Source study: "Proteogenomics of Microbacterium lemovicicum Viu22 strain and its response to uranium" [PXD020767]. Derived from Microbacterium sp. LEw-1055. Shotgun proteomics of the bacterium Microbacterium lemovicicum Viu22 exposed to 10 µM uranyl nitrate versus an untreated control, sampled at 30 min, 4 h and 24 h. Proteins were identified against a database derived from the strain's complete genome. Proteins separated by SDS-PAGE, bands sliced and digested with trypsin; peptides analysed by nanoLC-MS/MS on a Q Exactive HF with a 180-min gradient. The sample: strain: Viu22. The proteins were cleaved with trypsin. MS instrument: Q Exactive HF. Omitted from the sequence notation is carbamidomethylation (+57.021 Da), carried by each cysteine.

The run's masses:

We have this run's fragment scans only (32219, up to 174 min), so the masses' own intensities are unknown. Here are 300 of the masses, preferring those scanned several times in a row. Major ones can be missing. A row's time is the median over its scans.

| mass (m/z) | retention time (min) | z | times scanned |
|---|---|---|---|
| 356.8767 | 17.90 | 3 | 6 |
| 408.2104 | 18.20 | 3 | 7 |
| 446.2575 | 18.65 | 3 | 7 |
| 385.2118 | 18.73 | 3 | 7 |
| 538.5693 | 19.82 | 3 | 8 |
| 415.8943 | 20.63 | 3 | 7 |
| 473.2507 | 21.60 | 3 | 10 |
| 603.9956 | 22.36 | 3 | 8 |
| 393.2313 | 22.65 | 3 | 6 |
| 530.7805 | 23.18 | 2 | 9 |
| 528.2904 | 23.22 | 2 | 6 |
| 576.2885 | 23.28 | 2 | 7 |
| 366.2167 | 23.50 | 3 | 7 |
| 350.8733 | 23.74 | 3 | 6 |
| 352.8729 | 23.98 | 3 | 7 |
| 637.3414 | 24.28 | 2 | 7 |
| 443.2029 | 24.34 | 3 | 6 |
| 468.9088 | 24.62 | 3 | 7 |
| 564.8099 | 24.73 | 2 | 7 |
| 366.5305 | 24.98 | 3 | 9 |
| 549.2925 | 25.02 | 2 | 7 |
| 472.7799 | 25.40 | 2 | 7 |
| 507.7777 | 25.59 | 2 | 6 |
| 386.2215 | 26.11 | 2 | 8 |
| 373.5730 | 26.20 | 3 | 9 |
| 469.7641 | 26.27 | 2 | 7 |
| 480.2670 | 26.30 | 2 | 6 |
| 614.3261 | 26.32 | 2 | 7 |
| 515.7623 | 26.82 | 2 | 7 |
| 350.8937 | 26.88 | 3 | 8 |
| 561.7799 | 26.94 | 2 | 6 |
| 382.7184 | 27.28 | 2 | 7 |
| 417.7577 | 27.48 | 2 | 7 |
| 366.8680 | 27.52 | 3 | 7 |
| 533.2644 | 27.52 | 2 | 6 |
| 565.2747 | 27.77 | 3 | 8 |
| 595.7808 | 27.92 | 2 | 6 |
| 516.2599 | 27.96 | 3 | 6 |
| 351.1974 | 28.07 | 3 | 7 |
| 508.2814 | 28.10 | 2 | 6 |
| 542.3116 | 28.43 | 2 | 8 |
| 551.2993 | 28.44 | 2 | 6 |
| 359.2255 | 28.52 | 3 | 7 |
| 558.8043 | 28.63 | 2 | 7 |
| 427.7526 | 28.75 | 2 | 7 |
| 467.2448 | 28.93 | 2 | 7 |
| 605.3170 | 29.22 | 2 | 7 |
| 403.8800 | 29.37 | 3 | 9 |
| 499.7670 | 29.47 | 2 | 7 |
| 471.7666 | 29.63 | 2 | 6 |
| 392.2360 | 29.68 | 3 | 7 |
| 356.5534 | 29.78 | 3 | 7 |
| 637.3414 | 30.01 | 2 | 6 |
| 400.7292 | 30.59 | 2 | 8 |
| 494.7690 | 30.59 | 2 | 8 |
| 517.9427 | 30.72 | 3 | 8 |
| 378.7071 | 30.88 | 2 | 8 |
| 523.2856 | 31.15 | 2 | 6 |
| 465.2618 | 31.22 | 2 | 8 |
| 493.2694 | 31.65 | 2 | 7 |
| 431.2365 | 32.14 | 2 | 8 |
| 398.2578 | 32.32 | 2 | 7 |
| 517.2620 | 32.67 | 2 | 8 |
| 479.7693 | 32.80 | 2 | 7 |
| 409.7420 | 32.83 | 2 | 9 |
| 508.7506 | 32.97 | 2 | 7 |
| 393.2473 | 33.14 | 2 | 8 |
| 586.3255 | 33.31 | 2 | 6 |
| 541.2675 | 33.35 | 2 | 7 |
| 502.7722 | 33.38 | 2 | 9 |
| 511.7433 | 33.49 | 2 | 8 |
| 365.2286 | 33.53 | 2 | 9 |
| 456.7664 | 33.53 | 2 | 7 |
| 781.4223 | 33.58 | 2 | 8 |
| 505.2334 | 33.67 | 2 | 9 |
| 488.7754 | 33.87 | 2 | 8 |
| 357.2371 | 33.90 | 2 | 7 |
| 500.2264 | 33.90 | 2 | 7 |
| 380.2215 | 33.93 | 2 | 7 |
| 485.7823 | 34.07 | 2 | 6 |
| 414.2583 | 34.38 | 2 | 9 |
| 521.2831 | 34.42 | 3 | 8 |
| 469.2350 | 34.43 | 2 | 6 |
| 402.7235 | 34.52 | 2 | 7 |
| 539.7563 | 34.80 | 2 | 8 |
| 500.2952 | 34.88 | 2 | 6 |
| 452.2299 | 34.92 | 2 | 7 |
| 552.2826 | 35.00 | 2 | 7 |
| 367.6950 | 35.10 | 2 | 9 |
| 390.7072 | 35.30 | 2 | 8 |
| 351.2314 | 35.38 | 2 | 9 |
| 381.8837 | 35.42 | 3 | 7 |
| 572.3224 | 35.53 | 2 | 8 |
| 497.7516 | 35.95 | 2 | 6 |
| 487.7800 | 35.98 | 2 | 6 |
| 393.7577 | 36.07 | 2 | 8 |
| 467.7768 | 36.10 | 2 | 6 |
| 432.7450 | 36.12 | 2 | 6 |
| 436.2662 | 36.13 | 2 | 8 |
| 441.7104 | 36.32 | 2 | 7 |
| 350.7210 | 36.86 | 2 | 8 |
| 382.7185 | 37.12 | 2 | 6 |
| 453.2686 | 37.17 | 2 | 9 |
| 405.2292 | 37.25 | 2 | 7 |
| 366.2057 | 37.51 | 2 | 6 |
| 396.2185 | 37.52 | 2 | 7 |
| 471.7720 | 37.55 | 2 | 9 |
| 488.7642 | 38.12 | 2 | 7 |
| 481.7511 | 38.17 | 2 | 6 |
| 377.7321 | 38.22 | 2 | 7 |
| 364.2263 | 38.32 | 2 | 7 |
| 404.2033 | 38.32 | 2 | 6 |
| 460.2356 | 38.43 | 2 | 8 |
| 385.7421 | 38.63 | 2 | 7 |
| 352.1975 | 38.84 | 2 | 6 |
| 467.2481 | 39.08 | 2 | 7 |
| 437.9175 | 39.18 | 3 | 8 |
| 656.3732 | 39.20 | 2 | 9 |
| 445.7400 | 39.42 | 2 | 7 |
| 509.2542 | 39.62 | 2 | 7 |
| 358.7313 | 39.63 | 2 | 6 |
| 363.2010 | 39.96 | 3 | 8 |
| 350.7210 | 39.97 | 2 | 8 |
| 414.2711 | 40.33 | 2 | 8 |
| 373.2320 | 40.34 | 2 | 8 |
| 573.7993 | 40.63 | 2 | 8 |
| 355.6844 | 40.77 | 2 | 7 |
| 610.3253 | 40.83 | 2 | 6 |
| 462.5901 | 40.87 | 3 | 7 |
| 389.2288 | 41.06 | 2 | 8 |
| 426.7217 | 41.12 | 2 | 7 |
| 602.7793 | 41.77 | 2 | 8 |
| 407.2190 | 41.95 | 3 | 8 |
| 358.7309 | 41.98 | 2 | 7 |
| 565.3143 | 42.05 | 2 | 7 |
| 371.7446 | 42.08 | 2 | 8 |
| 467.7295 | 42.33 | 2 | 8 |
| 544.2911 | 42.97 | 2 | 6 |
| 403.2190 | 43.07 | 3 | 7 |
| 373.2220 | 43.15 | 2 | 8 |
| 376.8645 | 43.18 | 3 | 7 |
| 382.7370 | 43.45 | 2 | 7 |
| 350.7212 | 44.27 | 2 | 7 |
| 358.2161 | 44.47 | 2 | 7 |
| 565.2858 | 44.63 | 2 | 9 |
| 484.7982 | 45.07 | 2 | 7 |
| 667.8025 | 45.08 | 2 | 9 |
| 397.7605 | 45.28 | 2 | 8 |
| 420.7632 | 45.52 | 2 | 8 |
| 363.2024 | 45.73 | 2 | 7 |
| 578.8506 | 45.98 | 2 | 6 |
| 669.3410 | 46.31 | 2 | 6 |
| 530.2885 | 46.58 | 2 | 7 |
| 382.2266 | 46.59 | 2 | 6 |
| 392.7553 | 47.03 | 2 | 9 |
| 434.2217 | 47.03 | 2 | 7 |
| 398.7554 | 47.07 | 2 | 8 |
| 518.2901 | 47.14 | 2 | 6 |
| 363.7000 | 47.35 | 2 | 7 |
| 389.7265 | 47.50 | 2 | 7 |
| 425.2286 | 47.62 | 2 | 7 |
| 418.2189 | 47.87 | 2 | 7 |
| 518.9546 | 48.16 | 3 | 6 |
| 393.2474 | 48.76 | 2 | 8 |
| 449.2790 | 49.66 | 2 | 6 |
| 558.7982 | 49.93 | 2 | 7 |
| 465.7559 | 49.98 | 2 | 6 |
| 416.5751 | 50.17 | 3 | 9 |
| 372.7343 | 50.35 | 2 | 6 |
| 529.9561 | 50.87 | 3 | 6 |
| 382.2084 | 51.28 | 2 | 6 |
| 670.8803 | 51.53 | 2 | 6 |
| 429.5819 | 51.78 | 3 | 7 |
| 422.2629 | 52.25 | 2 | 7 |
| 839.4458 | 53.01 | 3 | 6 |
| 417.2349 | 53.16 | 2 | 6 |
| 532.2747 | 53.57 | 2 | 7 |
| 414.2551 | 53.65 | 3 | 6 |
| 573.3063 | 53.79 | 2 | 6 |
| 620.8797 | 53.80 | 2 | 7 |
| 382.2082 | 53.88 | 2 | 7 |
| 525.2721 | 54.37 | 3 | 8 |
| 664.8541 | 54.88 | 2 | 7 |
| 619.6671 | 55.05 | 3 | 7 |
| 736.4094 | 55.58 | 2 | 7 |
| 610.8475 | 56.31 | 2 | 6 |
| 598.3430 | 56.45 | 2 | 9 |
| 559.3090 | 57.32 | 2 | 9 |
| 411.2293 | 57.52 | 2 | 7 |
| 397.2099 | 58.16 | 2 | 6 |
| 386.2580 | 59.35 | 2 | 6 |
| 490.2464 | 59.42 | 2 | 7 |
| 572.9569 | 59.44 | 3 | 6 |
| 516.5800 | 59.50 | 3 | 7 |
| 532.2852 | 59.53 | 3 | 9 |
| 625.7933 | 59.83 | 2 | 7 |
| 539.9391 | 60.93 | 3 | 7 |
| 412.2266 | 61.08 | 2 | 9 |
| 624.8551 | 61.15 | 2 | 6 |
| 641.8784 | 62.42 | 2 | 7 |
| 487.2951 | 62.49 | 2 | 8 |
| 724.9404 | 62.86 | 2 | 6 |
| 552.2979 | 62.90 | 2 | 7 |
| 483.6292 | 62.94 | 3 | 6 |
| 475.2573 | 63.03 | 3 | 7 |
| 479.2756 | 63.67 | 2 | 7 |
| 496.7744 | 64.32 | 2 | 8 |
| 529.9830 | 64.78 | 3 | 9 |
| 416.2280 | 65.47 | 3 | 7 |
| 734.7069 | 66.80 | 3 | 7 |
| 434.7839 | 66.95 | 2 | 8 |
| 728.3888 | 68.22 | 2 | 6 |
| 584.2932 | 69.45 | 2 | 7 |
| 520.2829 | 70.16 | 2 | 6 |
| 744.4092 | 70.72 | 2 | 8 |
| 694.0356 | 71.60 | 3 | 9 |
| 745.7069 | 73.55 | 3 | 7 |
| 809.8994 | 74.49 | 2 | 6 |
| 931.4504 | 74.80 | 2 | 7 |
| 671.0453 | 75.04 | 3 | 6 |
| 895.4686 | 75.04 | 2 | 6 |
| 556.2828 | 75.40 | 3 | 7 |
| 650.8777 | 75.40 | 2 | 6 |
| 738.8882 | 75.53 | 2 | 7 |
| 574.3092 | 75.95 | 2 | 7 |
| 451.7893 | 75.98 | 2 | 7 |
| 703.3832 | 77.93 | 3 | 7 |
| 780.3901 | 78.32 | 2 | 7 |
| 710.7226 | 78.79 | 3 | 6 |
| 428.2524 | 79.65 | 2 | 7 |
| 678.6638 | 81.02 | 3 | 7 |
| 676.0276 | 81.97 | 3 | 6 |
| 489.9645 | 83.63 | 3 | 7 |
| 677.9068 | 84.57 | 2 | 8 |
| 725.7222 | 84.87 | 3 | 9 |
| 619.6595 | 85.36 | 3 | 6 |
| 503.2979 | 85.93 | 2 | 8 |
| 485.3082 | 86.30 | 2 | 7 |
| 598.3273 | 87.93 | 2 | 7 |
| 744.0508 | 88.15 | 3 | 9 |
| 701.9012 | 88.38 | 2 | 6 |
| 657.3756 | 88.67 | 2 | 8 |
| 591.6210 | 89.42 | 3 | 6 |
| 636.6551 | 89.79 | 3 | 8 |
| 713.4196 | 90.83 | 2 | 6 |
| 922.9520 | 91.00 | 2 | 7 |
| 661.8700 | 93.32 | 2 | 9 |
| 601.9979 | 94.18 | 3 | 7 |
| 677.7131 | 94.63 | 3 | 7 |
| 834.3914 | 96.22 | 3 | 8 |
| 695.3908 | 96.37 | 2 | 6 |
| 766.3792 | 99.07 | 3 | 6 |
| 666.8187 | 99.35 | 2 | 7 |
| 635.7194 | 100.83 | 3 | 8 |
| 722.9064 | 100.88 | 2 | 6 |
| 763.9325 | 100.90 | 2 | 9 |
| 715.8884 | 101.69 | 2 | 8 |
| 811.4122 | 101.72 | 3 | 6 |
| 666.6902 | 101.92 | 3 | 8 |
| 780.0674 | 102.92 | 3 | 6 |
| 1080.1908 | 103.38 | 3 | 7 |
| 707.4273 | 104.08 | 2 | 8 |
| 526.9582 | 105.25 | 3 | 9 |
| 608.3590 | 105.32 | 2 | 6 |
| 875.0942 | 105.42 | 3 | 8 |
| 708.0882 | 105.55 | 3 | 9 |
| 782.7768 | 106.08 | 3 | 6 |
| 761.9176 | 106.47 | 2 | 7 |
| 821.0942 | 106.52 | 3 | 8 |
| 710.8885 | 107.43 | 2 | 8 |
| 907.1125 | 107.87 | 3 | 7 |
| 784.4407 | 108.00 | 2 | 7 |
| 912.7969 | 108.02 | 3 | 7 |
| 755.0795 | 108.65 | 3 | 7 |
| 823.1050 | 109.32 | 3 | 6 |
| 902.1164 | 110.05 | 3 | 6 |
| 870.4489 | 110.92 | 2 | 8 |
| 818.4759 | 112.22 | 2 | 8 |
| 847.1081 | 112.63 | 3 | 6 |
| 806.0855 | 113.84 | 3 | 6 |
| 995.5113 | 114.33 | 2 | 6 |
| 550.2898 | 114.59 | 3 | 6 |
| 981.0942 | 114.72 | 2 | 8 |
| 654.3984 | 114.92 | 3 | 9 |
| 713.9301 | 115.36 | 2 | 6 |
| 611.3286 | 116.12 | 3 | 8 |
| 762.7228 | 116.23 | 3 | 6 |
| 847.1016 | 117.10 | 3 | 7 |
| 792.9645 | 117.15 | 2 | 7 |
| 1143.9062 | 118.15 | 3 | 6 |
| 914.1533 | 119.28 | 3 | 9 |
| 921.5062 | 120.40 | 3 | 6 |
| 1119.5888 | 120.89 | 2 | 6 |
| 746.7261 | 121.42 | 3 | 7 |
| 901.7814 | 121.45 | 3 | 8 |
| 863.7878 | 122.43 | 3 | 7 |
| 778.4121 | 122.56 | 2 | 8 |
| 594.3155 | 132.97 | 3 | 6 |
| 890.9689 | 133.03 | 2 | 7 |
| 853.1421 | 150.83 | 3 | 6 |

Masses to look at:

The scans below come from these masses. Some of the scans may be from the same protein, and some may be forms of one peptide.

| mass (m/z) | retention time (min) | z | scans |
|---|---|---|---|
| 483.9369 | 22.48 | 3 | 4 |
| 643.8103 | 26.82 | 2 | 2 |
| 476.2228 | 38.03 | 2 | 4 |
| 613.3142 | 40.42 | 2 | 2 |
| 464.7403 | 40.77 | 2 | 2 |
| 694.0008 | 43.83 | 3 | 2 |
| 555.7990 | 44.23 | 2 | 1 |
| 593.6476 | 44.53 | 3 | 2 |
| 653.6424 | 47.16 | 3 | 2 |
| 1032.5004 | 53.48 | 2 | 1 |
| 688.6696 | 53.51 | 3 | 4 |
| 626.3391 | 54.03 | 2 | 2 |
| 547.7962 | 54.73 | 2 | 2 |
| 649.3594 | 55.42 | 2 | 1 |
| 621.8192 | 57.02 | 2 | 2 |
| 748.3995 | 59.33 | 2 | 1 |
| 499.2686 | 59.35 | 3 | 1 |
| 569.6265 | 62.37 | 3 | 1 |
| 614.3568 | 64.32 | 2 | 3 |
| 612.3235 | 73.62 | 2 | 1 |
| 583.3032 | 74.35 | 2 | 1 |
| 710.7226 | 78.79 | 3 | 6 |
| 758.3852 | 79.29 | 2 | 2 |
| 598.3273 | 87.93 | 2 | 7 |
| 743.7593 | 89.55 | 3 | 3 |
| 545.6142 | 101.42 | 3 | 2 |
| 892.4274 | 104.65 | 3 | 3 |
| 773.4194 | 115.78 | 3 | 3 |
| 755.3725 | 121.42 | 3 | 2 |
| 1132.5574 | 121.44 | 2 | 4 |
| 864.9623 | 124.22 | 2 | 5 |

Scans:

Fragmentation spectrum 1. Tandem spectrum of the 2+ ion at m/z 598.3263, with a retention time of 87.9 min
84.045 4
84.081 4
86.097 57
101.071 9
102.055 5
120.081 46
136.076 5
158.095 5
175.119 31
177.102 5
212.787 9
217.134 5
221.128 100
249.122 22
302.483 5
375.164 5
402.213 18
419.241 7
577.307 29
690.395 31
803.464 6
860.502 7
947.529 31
Possible sequences:
1. TFSGILSAPFR (99%)
From: Glycerol-3-phosphate dehydrogenase (MTE01_05340, A0A4Y3QI47, Microbacterium testaceum)
What each peak is:
175.119 y1 +R
419.241 y3 +PF
577.307 y5 +SA
690.395 y6 +L
803.464 y7 +I
860.502 y8 +G
947.529 y9 +S
249.122 b2 +TF
158.095 y1-NH3
402.213 y3-NH3
375.164 b4-H2O
221.128 a2
86.097 L/I immonium
120.081 F immonium

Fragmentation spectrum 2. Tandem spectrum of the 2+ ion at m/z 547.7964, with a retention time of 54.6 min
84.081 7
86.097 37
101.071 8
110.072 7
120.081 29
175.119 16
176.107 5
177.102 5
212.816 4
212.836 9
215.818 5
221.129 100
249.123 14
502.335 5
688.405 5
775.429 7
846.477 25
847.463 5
Possible sequences:
1. TFASGEILTR (99%)
What each peak is:
175.119 y1 +R
502.335 y4 +ILT
688.405 y6 +GE
775.429 y7 +S
249.123 b2 +TF
221.129 a2
86.097 L/I immonium
120.081 F immonium

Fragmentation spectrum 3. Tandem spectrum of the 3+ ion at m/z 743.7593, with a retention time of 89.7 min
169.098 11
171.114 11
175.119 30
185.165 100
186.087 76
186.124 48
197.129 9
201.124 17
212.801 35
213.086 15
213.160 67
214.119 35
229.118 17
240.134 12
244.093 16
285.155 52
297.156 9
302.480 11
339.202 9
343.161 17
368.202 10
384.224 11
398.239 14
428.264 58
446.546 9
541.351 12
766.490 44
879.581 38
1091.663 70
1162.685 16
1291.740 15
Possible sequences:
1. LVANVVENVEAPDLPKLPVGR (99%)
What each peak is:
175.119 y1 +R
428.264 y4 +PVG
541.351 y5 +L
766.490 y7 +PK
879.581 y8 +L
1091.663 y10 +PD
1162.685 y11 +A
1291.740 y12 +E
213.160 b2 +LV
398.239 b4 +AN
185.165 a2
169.098 int. AP
171.114 int. VA
186.087 int. AN
186.124 int. NV-CO
197.129 int. PV
201.124 int. VE-CO
213.086 int. PD
214.119 int. NV
229.118 int. VE
244.093 int. EN
285.155 int. VAN
343.161 int. VEN
384.224 int. VANV

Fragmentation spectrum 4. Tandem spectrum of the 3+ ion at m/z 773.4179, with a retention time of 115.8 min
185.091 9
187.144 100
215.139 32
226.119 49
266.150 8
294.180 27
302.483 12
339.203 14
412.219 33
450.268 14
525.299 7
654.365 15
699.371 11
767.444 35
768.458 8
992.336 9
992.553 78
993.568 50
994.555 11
Possible sequences:
1. TIPSVQLNDGTSIPQLGFGVFK (90%)
What each peak is:
294.180 y2 +FK
450.268 y4 +GV
654.365 y6 +GF
767.444 y7 +L
992.553 y9 +PQ
215.139 b2 +TI
187.144 a2
185.091 int. PS
226.119 int. PQ
339.203 int. IPQ
412.219 int. PSVQ
525.299 int. PSVQL

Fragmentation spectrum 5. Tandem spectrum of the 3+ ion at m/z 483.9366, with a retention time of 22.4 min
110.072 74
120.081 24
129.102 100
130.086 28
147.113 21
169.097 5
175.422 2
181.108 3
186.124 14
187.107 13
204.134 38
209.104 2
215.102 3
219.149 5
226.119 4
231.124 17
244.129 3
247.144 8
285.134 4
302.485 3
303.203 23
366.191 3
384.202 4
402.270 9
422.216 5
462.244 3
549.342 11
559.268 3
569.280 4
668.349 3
Possible sequences:
1. VDKHANVHFVVGK (99%)
From: Large ribosomal subunit protein uL1 (rplA, A0A2T7WYB0, Microbacterium testaceum)
What each peak is:
147.113 y1 +K
204.134 y2 +G
303.203 y3 +V
402.270 y4 +V
549.342 y5 +F
215.102 b2 +VD
129.102 y1-H2O
130.086 y1-NH3
186.124 y2-H2O
462.244 b4-H2O
187.107 a2
181.108 int. HA-CO
209.104 int. HA
219.149 int. FV-CO
244.129 int. DK
247.144 int. FV
285.134 int. HF
384.202 int. VHF
422.216 int. HANV
110.072 H immonium
120.081 F immonium

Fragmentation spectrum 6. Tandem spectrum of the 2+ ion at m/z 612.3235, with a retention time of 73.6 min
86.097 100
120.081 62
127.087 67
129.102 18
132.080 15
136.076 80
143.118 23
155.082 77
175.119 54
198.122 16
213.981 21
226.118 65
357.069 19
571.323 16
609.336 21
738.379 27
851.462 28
Possible sequences:
1. GPAFIEAVTYR (99%)
What each peak is:
175.119 y1 +R
609.336 y5
738.379 y6 +E
851.462 y7 +I
155.082 b2 +GP
226.118 b3 +A
127.087 a2
198.122 a3
86.097 L/I immonium
120.081 F immonium
136.076 Y immonium

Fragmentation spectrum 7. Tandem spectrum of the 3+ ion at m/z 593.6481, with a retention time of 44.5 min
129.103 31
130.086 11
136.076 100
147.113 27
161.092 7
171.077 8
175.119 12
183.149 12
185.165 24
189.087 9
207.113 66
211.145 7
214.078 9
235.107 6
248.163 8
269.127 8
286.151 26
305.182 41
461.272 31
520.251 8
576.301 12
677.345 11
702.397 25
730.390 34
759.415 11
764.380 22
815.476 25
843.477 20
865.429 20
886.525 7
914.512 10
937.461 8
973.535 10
Possible sequences:
1. AYERPILATSTDGVGTK (99%)
What each peak is:
147.113 y1 +K
248.163 y2 +T
305.182 y3 +G
461.272 y5 +GV
576.301 y6 +D
677.345 y7 +T
764.380 y8 +S
865.429 y9 +T
235.107 b2 +AY
520.251 b4 +ER
730.390 b6 +PI
843.477 b7 +L
914.512 b8 +A
129.103 y1-H2O
130.086 y1-NH3
207.113 a2
702.397 a6
815.476 a7
161.092 int. TS-CO
171.077 int. TS-H2O
183.149 int. PI-CO
189.087 int. TS
211.145 int. PI
286.151 int. ER
136.076 Y immonium

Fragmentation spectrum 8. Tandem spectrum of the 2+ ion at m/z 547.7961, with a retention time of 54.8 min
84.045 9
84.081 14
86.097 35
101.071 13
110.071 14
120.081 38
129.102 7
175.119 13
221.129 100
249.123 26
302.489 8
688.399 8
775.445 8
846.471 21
Same precursor as scan 2 and at about the same time. Shared peaks include scan 2's b2, y1, y6 and y7.
Possible sequences:
1. TFASGEILTR (90%)
What each peak is:
175.119 y1 +R
688.399 y6
775.445 y7 +S
846.471 y8 +A
249.123 b2 +TF
221.129 a2
84.045 E-H2O immonium
86.097 L/I immonium
120.081 F immonium

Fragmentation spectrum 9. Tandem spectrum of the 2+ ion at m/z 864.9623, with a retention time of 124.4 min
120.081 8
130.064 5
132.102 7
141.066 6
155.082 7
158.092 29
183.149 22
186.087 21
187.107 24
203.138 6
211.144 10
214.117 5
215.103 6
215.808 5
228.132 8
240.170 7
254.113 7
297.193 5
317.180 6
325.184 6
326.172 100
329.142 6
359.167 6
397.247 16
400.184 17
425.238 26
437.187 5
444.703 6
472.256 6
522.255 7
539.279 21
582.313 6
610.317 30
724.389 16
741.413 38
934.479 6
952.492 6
Possible sequences:
1. GAVSTTFGPGIPLDVNAL (70%)
2. GAVSTTFGPGIPLDVNAI (20%)
These differ only by I and L, which have the same mass.
From: Large ribosomal subunit protein uL1 (rplA, A0A2T7WYB0, Microbacterium testaceum)
What each peak is for the leading candidate:
132.102 y1 +L
203.138 y2 +A
317.180 y3 +N
741.413 y7
228.132 b3 +GAV
724.389 y7-NH3
120.081 F immonium

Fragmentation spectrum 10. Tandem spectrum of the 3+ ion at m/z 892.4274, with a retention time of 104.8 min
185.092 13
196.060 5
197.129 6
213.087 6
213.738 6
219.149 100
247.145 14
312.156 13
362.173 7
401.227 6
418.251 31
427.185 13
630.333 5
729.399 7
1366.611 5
Possible sequences:
1. FVDPVDDEVYLYSQFEVPDSRR (60%)
What each peak is:
418.251 y3 +SRR
630.333 y5 +PD
729.399 y6 +V
247.145 b2 +FV
362.173 b3 +D
401.227 y3-NH3
219.149 a2
185.092 int. DP-CO
197.129 int. PV
213.087 int. DP
312.156 int. VDP
427.185 int. DPVD

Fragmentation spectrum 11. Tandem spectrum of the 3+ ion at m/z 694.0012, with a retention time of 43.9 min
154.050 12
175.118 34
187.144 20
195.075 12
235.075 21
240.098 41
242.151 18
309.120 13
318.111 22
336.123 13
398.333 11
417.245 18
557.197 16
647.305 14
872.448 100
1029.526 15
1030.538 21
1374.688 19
Possible sequences:
1. EQSM[Oxidation]TITGGSSLPKDDIER (90%)
What each peak is:
175.118 y1 +R
417.245 y3 +IE
647.305 y5 +DD
872.448 y7 +PK
1374.688 y13
240.098 b2-H2O
235.075 int. SM[Oxidation]
318.111 int. SM[Oxidation]T-H2O
336.123 int. SM[Oxidation]T

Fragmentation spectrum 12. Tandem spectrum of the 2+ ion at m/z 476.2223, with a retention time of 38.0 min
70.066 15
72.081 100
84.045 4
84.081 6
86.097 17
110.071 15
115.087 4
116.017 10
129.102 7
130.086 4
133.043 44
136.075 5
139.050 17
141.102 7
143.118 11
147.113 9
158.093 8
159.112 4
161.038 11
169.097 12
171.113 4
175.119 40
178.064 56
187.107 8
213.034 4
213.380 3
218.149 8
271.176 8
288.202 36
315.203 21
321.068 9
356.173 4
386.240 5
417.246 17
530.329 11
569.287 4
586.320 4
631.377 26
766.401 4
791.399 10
Possible sequences:
1. CCTLELR (99%)
From: N-dimethylarginine dimethylaminohydrolase (DC432_13785, A0A2T7W0Y0, Microbacterium testaceum)
What each peak is:
175.119 y1 +R
288.202 y2 +L
417.246 y3 +E
530.329 y4 +L
631.377 y5 +T
321.068 b2 +CC
158.093 y1-NH3
271.176 y2-NH3
133.043 a1
84.045 E-H2O immonium
86.097 L/I immonium

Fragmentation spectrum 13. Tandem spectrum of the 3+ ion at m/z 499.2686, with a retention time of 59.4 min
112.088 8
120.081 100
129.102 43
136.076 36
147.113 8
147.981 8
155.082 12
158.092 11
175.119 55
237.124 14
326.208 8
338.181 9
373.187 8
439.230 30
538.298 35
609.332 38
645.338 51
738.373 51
Relative to scan 6, the neutral mass is about 272.15 Da heavier. The peaks in common include that scan's y1, y5 and y6.
Possible sequences:
1. SGKGPAFIEAVTYR (99%)
What each peak is:
175.119 y1 +R
338.181 y2 +Y
439.230 y3 +T
538.298 y4 +V
609.332 y5 +A
738.373 y6 +E
645.338 b7
158.092 y1-NH3
155.082 int. GP
373.187 int. GPAF
112.088 R-NH3 immonium
120.081 F immonium
136.076 Y immonium

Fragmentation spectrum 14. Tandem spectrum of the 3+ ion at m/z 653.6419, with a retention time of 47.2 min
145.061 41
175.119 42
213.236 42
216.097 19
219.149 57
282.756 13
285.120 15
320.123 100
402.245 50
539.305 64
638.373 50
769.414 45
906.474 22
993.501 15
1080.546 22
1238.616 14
Possible sequences:
1. GDFVSGASSASSHMVHGGIR (99%)
From: Glycerol-3-phosphate dehydrogenase (MTE01_05340, A0A4Y3QI47, Microbacterium testaceum)
What each peak is:
175.119 y1 +R
402.245 y4 +GGI
539.305 y5 +H
638.373 y6 +V
769.414 y7 +M
906.474 y8 +H
993.501 y9 +S
1080.546 y10 +S
1238.616 y12 +SA
320.123 b3 +GDF
145.061 a2
216.097 int. SGA

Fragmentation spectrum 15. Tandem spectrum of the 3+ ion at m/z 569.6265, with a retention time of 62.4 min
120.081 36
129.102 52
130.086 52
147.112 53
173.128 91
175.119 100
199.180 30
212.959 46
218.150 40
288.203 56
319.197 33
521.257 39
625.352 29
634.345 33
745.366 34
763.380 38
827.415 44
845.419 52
Possible sequences:
1. LLDRDMTVELSDTAK (99%)
What each peak is:
147.112 y1 +K
218.150 y2 +A
319.197 y3 +T
521.257 y5 +SD
634.345 y6 +L
763.380 y7 +E
845.419 b7
745.366 b13 2+
129.102 y1-H2O
130.086 y1-NH3
827.415 b7-H2O
199.180 a2

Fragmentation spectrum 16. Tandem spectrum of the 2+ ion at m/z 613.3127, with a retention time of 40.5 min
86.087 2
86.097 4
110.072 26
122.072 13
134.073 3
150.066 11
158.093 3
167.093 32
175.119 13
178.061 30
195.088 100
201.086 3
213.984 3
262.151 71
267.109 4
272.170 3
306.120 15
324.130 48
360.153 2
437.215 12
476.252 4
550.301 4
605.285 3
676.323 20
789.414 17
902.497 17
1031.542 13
Possible sequences:
1. GHELLAEVDSR (99%)
What each peak is:
175.119 y1 +R
262.151 y2 +S
476.252 y4 +VD
605.285 y5 +E
676.323 y6 +A
789.414 y7 +L
902.497 y8 +L
1031.542 y9 +E
195.088 b2 +GH
324.130 b3 +E
437.215 b4 +L
550.301 b5 +L
158.093 y1-NH3
360.153 y3-NH3
306.120 b3-H2O
167.093 a2
201.086 int. AE
267.109 int. HE
86.097 L/I immonium
110.072 H immonium

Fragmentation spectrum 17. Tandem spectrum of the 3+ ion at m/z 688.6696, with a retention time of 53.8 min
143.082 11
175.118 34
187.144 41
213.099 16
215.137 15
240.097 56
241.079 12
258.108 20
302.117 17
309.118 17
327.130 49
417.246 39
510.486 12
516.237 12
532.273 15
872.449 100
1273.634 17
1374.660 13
Relative to scan 11, this peptide measures about 15.99 Da lighter. Recurring here: scan 11's y1, y3 and y7.
Possible sequences:
1. EQSMTITGGSSLPKDDIER (90%)
What each peak is:
175.118 y1 +R
417.246 y3 +IE
532.273 y4 +D
872.449 y7 +PKD
1273.634 y12
258.108 b2 +EQ
240.097 b2-H2O
241.079 b2-NH3
327.130 b3-H2O
187.144 int. TI-CO
215.137 int. TI

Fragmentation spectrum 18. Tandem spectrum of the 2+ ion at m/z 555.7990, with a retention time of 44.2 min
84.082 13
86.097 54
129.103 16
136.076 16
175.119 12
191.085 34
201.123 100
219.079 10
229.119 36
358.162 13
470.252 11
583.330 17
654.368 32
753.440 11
Possible sequences:
1. DIEVALASHR (99%)
What each peak is:
175.119 y1 +R
470.252 y4 +ASH
583.330 y5 +L
654.368 y6 +A
753.440 y7 +V
229.119 b2 +DI
358.162 b3 +E
201.123 a2
86.097 L/I immonium

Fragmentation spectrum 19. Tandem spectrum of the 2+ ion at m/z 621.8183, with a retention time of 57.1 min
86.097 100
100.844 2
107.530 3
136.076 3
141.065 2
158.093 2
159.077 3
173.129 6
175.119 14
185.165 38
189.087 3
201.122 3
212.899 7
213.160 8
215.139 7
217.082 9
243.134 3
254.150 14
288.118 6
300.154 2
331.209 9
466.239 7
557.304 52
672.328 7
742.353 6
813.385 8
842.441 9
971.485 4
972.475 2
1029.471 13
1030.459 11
Possible sequences:
1. ASLEGIDPEGVR (99%)
What each peak is:
175.119 y1 +R
331.209 y3 +GV
557.304 y5 +PE
672.328 y6 +D
842.441 y8 +GI
971.485 y9 +E
159.077 b2 +AS
158.093 y1-NH3
141.065 b2-H2O
254.150 b3-H2O
173.129 int. SL-CO
201.122 int. SL
215.139 int. LE-CO
243.134 int. LE
300.154 int. LEG
86.097 L/I immonium
Likely also present: LVSEAFEAGYR, charge 2, m/z 621.31; its peaks: b2 213.160, y4 466.239, y6 742.353, y7 813.385, y9 1029.471

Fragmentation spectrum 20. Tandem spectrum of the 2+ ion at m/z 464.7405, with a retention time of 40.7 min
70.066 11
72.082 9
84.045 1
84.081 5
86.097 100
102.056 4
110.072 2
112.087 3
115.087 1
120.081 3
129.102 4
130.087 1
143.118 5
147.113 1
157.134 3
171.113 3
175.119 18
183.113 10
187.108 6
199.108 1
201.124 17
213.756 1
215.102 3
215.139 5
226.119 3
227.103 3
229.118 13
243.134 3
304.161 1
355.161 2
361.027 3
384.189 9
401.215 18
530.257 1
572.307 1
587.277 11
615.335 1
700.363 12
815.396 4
Possible sequences:
1. LDLGEPER (99%)
What each peak is:
175.119 y1 +R
304.161 y2 +E
401.215 y3 +P
530.257 y4 +E
587.277 y5 +G
700.363 y6 +L
815.396 y7 +D
229.118 b2 +LD
384.189 y3-NH3
201.124 a2
143.118 int. LG-CO
171.113 int. LG
199.108 int. EP-CO
227.103 int. EP
70.066 P immonium
84.045 E-H2O immonium
86.097 L/I immonium
102.056 E immonium
112.087 R-NH3 immonium

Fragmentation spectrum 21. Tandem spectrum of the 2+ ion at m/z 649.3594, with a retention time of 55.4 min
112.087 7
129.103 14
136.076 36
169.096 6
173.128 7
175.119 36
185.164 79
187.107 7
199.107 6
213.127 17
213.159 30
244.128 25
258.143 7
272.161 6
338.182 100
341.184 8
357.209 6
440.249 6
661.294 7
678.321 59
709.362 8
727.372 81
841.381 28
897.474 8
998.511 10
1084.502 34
Possible sequences:
1. VSITGIPAGTPER (90%)
What each peak is:
175.119 y1 +R
727.372 y7
897.474 y9 +GI
998.511 y10 +T
187.107 b2 +VS
709.362 y7-H2O
169.096 b2-H2O
440.249 b5-H2O
272.161 int. ITG
112.087 R-NH3 immonium
Likely also present: VLSGVYPAGDYR, charge 2, m/z 648.83; its peaks: b2 213.159, y2 338.182, b4 357.209, y6 678.321, y7 841.381, y10 1084.502

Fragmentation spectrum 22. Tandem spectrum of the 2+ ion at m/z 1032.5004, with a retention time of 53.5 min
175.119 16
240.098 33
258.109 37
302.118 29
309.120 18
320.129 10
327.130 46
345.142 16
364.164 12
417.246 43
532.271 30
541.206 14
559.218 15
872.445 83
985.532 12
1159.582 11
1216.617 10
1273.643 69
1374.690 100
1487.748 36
The same neutral mass as scan 17, at another charge and at about the same time. The peaks in common include that scan's b2, y1, y3, y4, y7 and y12.
Possible sequences:
1. EQSMTITGGSSLPKDDIER (99%)
What each peak is:
175.119 y1 +R
417.246 y3 +IE
532.271 y4 +D
872.445 y7 +PKD
985.532 y8 +L
1159.582 y10 +SS
1216.617 y11 +G
1273.643 y12 +G
1374.690 y13 +T
1487.748 y14 +I
258.109 b2 +EQ
345.142 b3 +S
240.098 b2-H2O
327.130 b3-H2O
559.218 b5-H2O
302.118 int. SMT-H2O
320.129 int. SMT

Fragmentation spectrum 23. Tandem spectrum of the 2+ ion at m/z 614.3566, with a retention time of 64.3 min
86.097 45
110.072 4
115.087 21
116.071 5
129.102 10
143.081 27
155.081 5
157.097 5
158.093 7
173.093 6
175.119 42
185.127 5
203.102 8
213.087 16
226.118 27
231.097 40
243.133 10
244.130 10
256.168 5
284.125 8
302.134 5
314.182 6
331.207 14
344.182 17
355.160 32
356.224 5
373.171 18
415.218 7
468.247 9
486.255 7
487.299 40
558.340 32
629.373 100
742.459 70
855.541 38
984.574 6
Possible sequences:
1. AATELIAAGVGVR (99%)
What each peak is:
175.119 y1 +R
331.207 y3 +GV
487.299 y5 +GV
558.340 y6 +A
629.373 y7 +A
742.459 y8 +I
855.541 y9 +L
984.574 y10 +E
143.081 b2 +AA
244.130 b3 +T
373.171 b4 +E
486.255 b5 +L
158.093 y1-NH3
314.182 y3-NH3
226.118 b3-H2O
355.160 b4-H2O
468.247 b5-H2O
115.087 a2
129.102 int. GV-CO
155.081 int. AT-H2O
157.097 int. GV
173.093 int. AT
185.127 int. IA
203.102 int. TE-CO
213.087 int. TE-H2O
231.097 int. TE
243.133 int. EL
284.125 int. ATE-H2O
302.134 int. ATE
344.182 int. TEL
415.218 int. ATEL
86.097 L/I immonium

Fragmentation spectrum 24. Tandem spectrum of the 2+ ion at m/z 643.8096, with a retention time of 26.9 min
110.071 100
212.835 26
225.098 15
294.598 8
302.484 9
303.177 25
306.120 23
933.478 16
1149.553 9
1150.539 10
Possible sequences:
1. HSEPIAAYDAGR (90%)
What each peak is:
303.177 y3 +AGR
933.478 y9
1149.553 y11 +SE
225.098 b2 +HS
110.071 H immonium

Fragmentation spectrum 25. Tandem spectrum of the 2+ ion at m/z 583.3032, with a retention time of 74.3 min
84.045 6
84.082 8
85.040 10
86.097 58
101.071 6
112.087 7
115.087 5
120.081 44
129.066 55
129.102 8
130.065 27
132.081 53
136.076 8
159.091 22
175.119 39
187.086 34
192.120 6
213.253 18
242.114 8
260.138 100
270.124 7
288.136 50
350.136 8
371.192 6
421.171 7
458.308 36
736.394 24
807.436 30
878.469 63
Possible sequences:
1. TWAAYDAIVR (99%)
What each peak is:
175.119 y1 +R
458.308 y4 +AIV
736.394 y6 +YD
807.436 y7 +A
878.469 y8 +A
288.136 b2 +TW
270.124 b2-H2O
260.138 a2
350.136 int. AYD
421.171 int. AAYD
86.097 L/I immonium
112.087 R-NH3 immonium
136.076 Y immonium
159.091 W immonium

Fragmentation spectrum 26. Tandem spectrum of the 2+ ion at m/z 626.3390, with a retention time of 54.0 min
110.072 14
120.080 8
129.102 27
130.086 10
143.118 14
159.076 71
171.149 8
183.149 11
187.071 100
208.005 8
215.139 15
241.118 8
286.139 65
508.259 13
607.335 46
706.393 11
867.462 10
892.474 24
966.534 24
Possible sequences:
1. DAVVVRHDLLD (90%)
What each peak is:
867.462 y7
966.534 y8 +V
187.071 b2 +DA
286.139 b3 +V
159.076 a2
508.259 int. VRHD
110.072 H immonium

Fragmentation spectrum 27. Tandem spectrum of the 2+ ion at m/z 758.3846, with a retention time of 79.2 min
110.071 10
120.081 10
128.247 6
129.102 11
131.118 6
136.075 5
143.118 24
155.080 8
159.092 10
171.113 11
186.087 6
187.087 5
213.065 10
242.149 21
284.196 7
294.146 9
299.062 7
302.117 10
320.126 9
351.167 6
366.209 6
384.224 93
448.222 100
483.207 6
Possible sequences:
1. GLIQGWQDGIPGM[Oxidation]K (90%)
From: Peptidyl-prolyl cis-trans isomerase (DC432_01980, A0A147F800, Microbacterium testaceum)
What each peak is:
294.146 y2 +M[Oxidation]K
351.167 y3 +G
448.222 y4 +P
171.113 b2 +GL
284.196 b3 +I
129.102 y1-H2O
384.224 y4-CH4SO
143.118 a2
155.080 int. PG
186.087 int. QG
242.149 int. IQ
302.117 int. PGM[Oxidation]
159.092 W immonium

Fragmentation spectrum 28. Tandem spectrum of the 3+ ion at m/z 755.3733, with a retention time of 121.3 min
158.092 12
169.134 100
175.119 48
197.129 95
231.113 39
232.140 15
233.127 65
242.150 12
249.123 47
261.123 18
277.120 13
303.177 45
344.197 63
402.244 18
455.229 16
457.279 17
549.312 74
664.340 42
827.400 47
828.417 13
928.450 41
Possible sequences:
1. EFPVFLPYSQQTYDFVAGR (99%)
What each peak is:
175.119 y1 +R
232.140 y2 +G
303.177 y3 +A
402.244 y4 +V
549.312 y5 +F
664.340 y6 +D
827.400 y7 +Y
928.450 y8 +T
277.120 b2 +EF
158.092 y1-NH3
455.229 b4-H2O
249.123 a2
169.134 int. PV-CO
197.129 int. PV
233.127 int. PY-CO
261.123 int. PY
344.197 int. FPV
457.279 int. PVFL

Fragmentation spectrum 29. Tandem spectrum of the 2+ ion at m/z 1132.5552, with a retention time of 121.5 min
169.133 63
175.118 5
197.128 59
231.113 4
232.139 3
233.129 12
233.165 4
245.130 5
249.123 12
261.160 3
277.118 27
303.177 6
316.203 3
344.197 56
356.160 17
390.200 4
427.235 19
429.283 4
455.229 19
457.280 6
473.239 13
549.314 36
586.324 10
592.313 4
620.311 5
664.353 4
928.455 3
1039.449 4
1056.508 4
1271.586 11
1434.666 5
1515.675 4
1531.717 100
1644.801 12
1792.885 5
The same neutral mass as scan 28, in a different charge state and at about the same time. Shared peaks include that scan's b2, y1, y2, y3, y5 and y8.
Possible sequences:
1. EFPVFLPYSQQTYDFVAGR (99%)
What each peak is:
175.118 y1 +R
232.139 y2 +G
303.177 y3 +A
549.314 y5 +FV
928.455 y8 +TYD
1056.508 y9 +Q
1271.586 y11 +SQ
1434.666 y12 +Y
1531.717 y13 +P
1644.801 y14 +L
277.118 b2 +EF
473.239 b4 +PV
620.311 b5 +F
356.160 b3-H2O
455.229 b4-H2O
249.123 a2
592.313 a5
169.133 int. PV-CO
197.128 int. PV
233.165 int. FL-CO
245.130 int. FP
261.160 int. FL
344.197 int. FPV
457.280 int. PVFL

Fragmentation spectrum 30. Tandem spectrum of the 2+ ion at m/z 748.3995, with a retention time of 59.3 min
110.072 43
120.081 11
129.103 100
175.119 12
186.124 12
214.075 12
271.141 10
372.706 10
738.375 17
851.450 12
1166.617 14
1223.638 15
Possible sequences:
1. SGKGPAFIEAVTYR (90%)
What each peak is:
175.119 y1 +R
738.375 y6
1166.617 y10
1223.638 y11 +G
120.081 F immonium

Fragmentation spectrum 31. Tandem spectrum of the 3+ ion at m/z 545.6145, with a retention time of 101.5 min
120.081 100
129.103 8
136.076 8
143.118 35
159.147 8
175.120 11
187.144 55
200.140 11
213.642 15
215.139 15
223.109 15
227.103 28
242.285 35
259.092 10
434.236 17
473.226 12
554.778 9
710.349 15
Possible sequences:
1. TIEEIPELFESATR (90%)
What each peak is:
175.120 y1 +R
434.236 y4 +SAT
710.349 y6 +FE
215.139 b2 +TI
473.226 b4 +EE
187.144 a2
227.103 int. PE
259.092 int. EE
120.081 F immonium

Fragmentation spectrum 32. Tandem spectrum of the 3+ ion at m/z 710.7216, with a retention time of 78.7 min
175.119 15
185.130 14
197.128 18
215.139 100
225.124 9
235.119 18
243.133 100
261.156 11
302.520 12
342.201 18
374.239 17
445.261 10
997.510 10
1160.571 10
Possible sequences:
1. ELVIPPHLAYGPAGGHFLGGK (90%)
From: Peptidyl-prolyl cis-trans isomerase (DC432_01980, A0A147F800, Microbacterium testaceum)
What each peak is:
261.156 y3 +GGK
374.239 y4 +L
997.510 y11
1160.571 y12 +Y
243.133 b2 +EL
342.201 b3 +V
225.124 b2-H2O
215.139 a2
185.130 int. LA
235.119 int. PH

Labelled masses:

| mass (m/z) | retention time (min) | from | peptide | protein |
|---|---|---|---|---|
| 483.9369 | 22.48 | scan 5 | VDKHANVHFVVGK | rplA |
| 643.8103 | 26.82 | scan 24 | HSEPIAAYDAGR | - |
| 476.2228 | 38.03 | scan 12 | CCTLELR | N-dimethylarginine dimethylaminohydrolase (A0A2T7W0Y0) |
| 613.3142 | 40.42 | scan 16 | GHELLAEVDSR | - |
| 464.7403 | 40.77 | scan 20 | LDLGEPER | - |
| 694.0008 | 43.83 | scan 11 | EQSM[Oxidation]TITGGSSLPKDDIER | - |
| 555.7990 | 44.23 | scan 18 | DIEVALASHR | - |
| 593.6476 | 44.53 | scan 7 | AYERPILATSTDGVGTK | - |
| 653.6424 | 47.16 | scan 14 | GDFVSGASSASSHMVHGGIR | Glycerol-3-phosphate dehydrogenase (A0A4Y3QI47) |
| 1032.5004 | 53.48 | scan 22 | EQSMTITGGSSLPKDDIER | - |
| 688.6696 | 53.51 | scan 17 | EQSMTITGGSSLPKDDIER | - |
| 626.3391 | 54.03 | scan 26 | DAVVVRHDLLD | - |
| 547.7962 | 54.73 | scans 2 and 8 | TFASGEILTR | - |
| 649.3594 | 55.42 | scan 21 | VSITGIPAGTPER | - |
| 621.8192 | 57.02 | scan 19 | ASLEGIDPEGVR | - |
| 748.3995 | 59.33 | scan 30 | SGKGPAFIEAVTYR | - |
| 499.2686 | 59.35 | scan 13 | SGKGPAFIEAVTYR | - |
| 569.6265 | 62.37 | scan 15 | LLDRDMTVELSDTAK | - |
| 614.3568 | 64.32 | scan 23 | AATELIAAGVGVR | - |
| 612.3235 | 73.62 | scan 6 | GPAFIEAVTYR | - |
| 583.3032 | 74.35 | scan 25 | TWAAYDAIVR | - |
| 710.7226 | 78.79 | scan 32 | ELVIPPHLAYGPAGGHFLGGK | Peptidyl-prolyl cis-trans isomerase (A0A147F800) |
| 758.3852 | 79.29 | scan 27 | GLIQGWQDGIPGM[Oxidation]K | Peptidyl-prolyl cis-trans isomerase (A0A147F800) |
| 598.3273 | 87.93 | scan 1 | TFSGILSAPFR | Glycerol-3-phosphate dehydrogenase (A0A4Y3QI47) |
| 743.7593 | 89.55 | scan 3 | LVANVVENVEAPDLPKLPVGR | - |
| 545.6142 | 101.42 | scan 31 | TIEEIPELFESATR | - |
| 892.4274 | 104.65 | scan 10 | FVDPVDDEVYLYSQFEVPDSRR (uncertain) | - |
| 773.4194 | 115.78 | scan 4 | TIPSVQLNDGTSIPQLGFGVFK | - |
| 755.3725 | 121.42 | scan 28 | EFPVFLPYSQQTYDFVAGR | - |
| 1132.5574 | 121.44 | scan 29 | EFPVFLPYSQQTYDFVAGR | - |
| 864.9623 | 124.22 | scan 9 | GAVSTTFGPGIPLDVNAL (I or L uncertain) | rplA |

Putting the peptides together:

- Scans 1 and 14: 2 peptides of Glycerol-3-phosphate dehydrogenase (MTE01_05340, A0A4Y3QI47, Microbacterium testaceum). These scans cover residues 52-71 and 111-121 of its 572 residues.
- Scans 5 and 9: 2 peptides of Large ribosomal subunit protein uL1 (rplA, A0A2T7WYB0, Microbacterium testaceum). These scans cover residues 165-177 and 212-229 of its 230 residues.
- Scans 27 and 32: 2 peptides of Peptidyl-prolyl cis-trans isomerase (DC432_01980, A0A147F800, Microbacterium testaceum). These scans cover residues 70-83 and 89-109 of its 121 residues.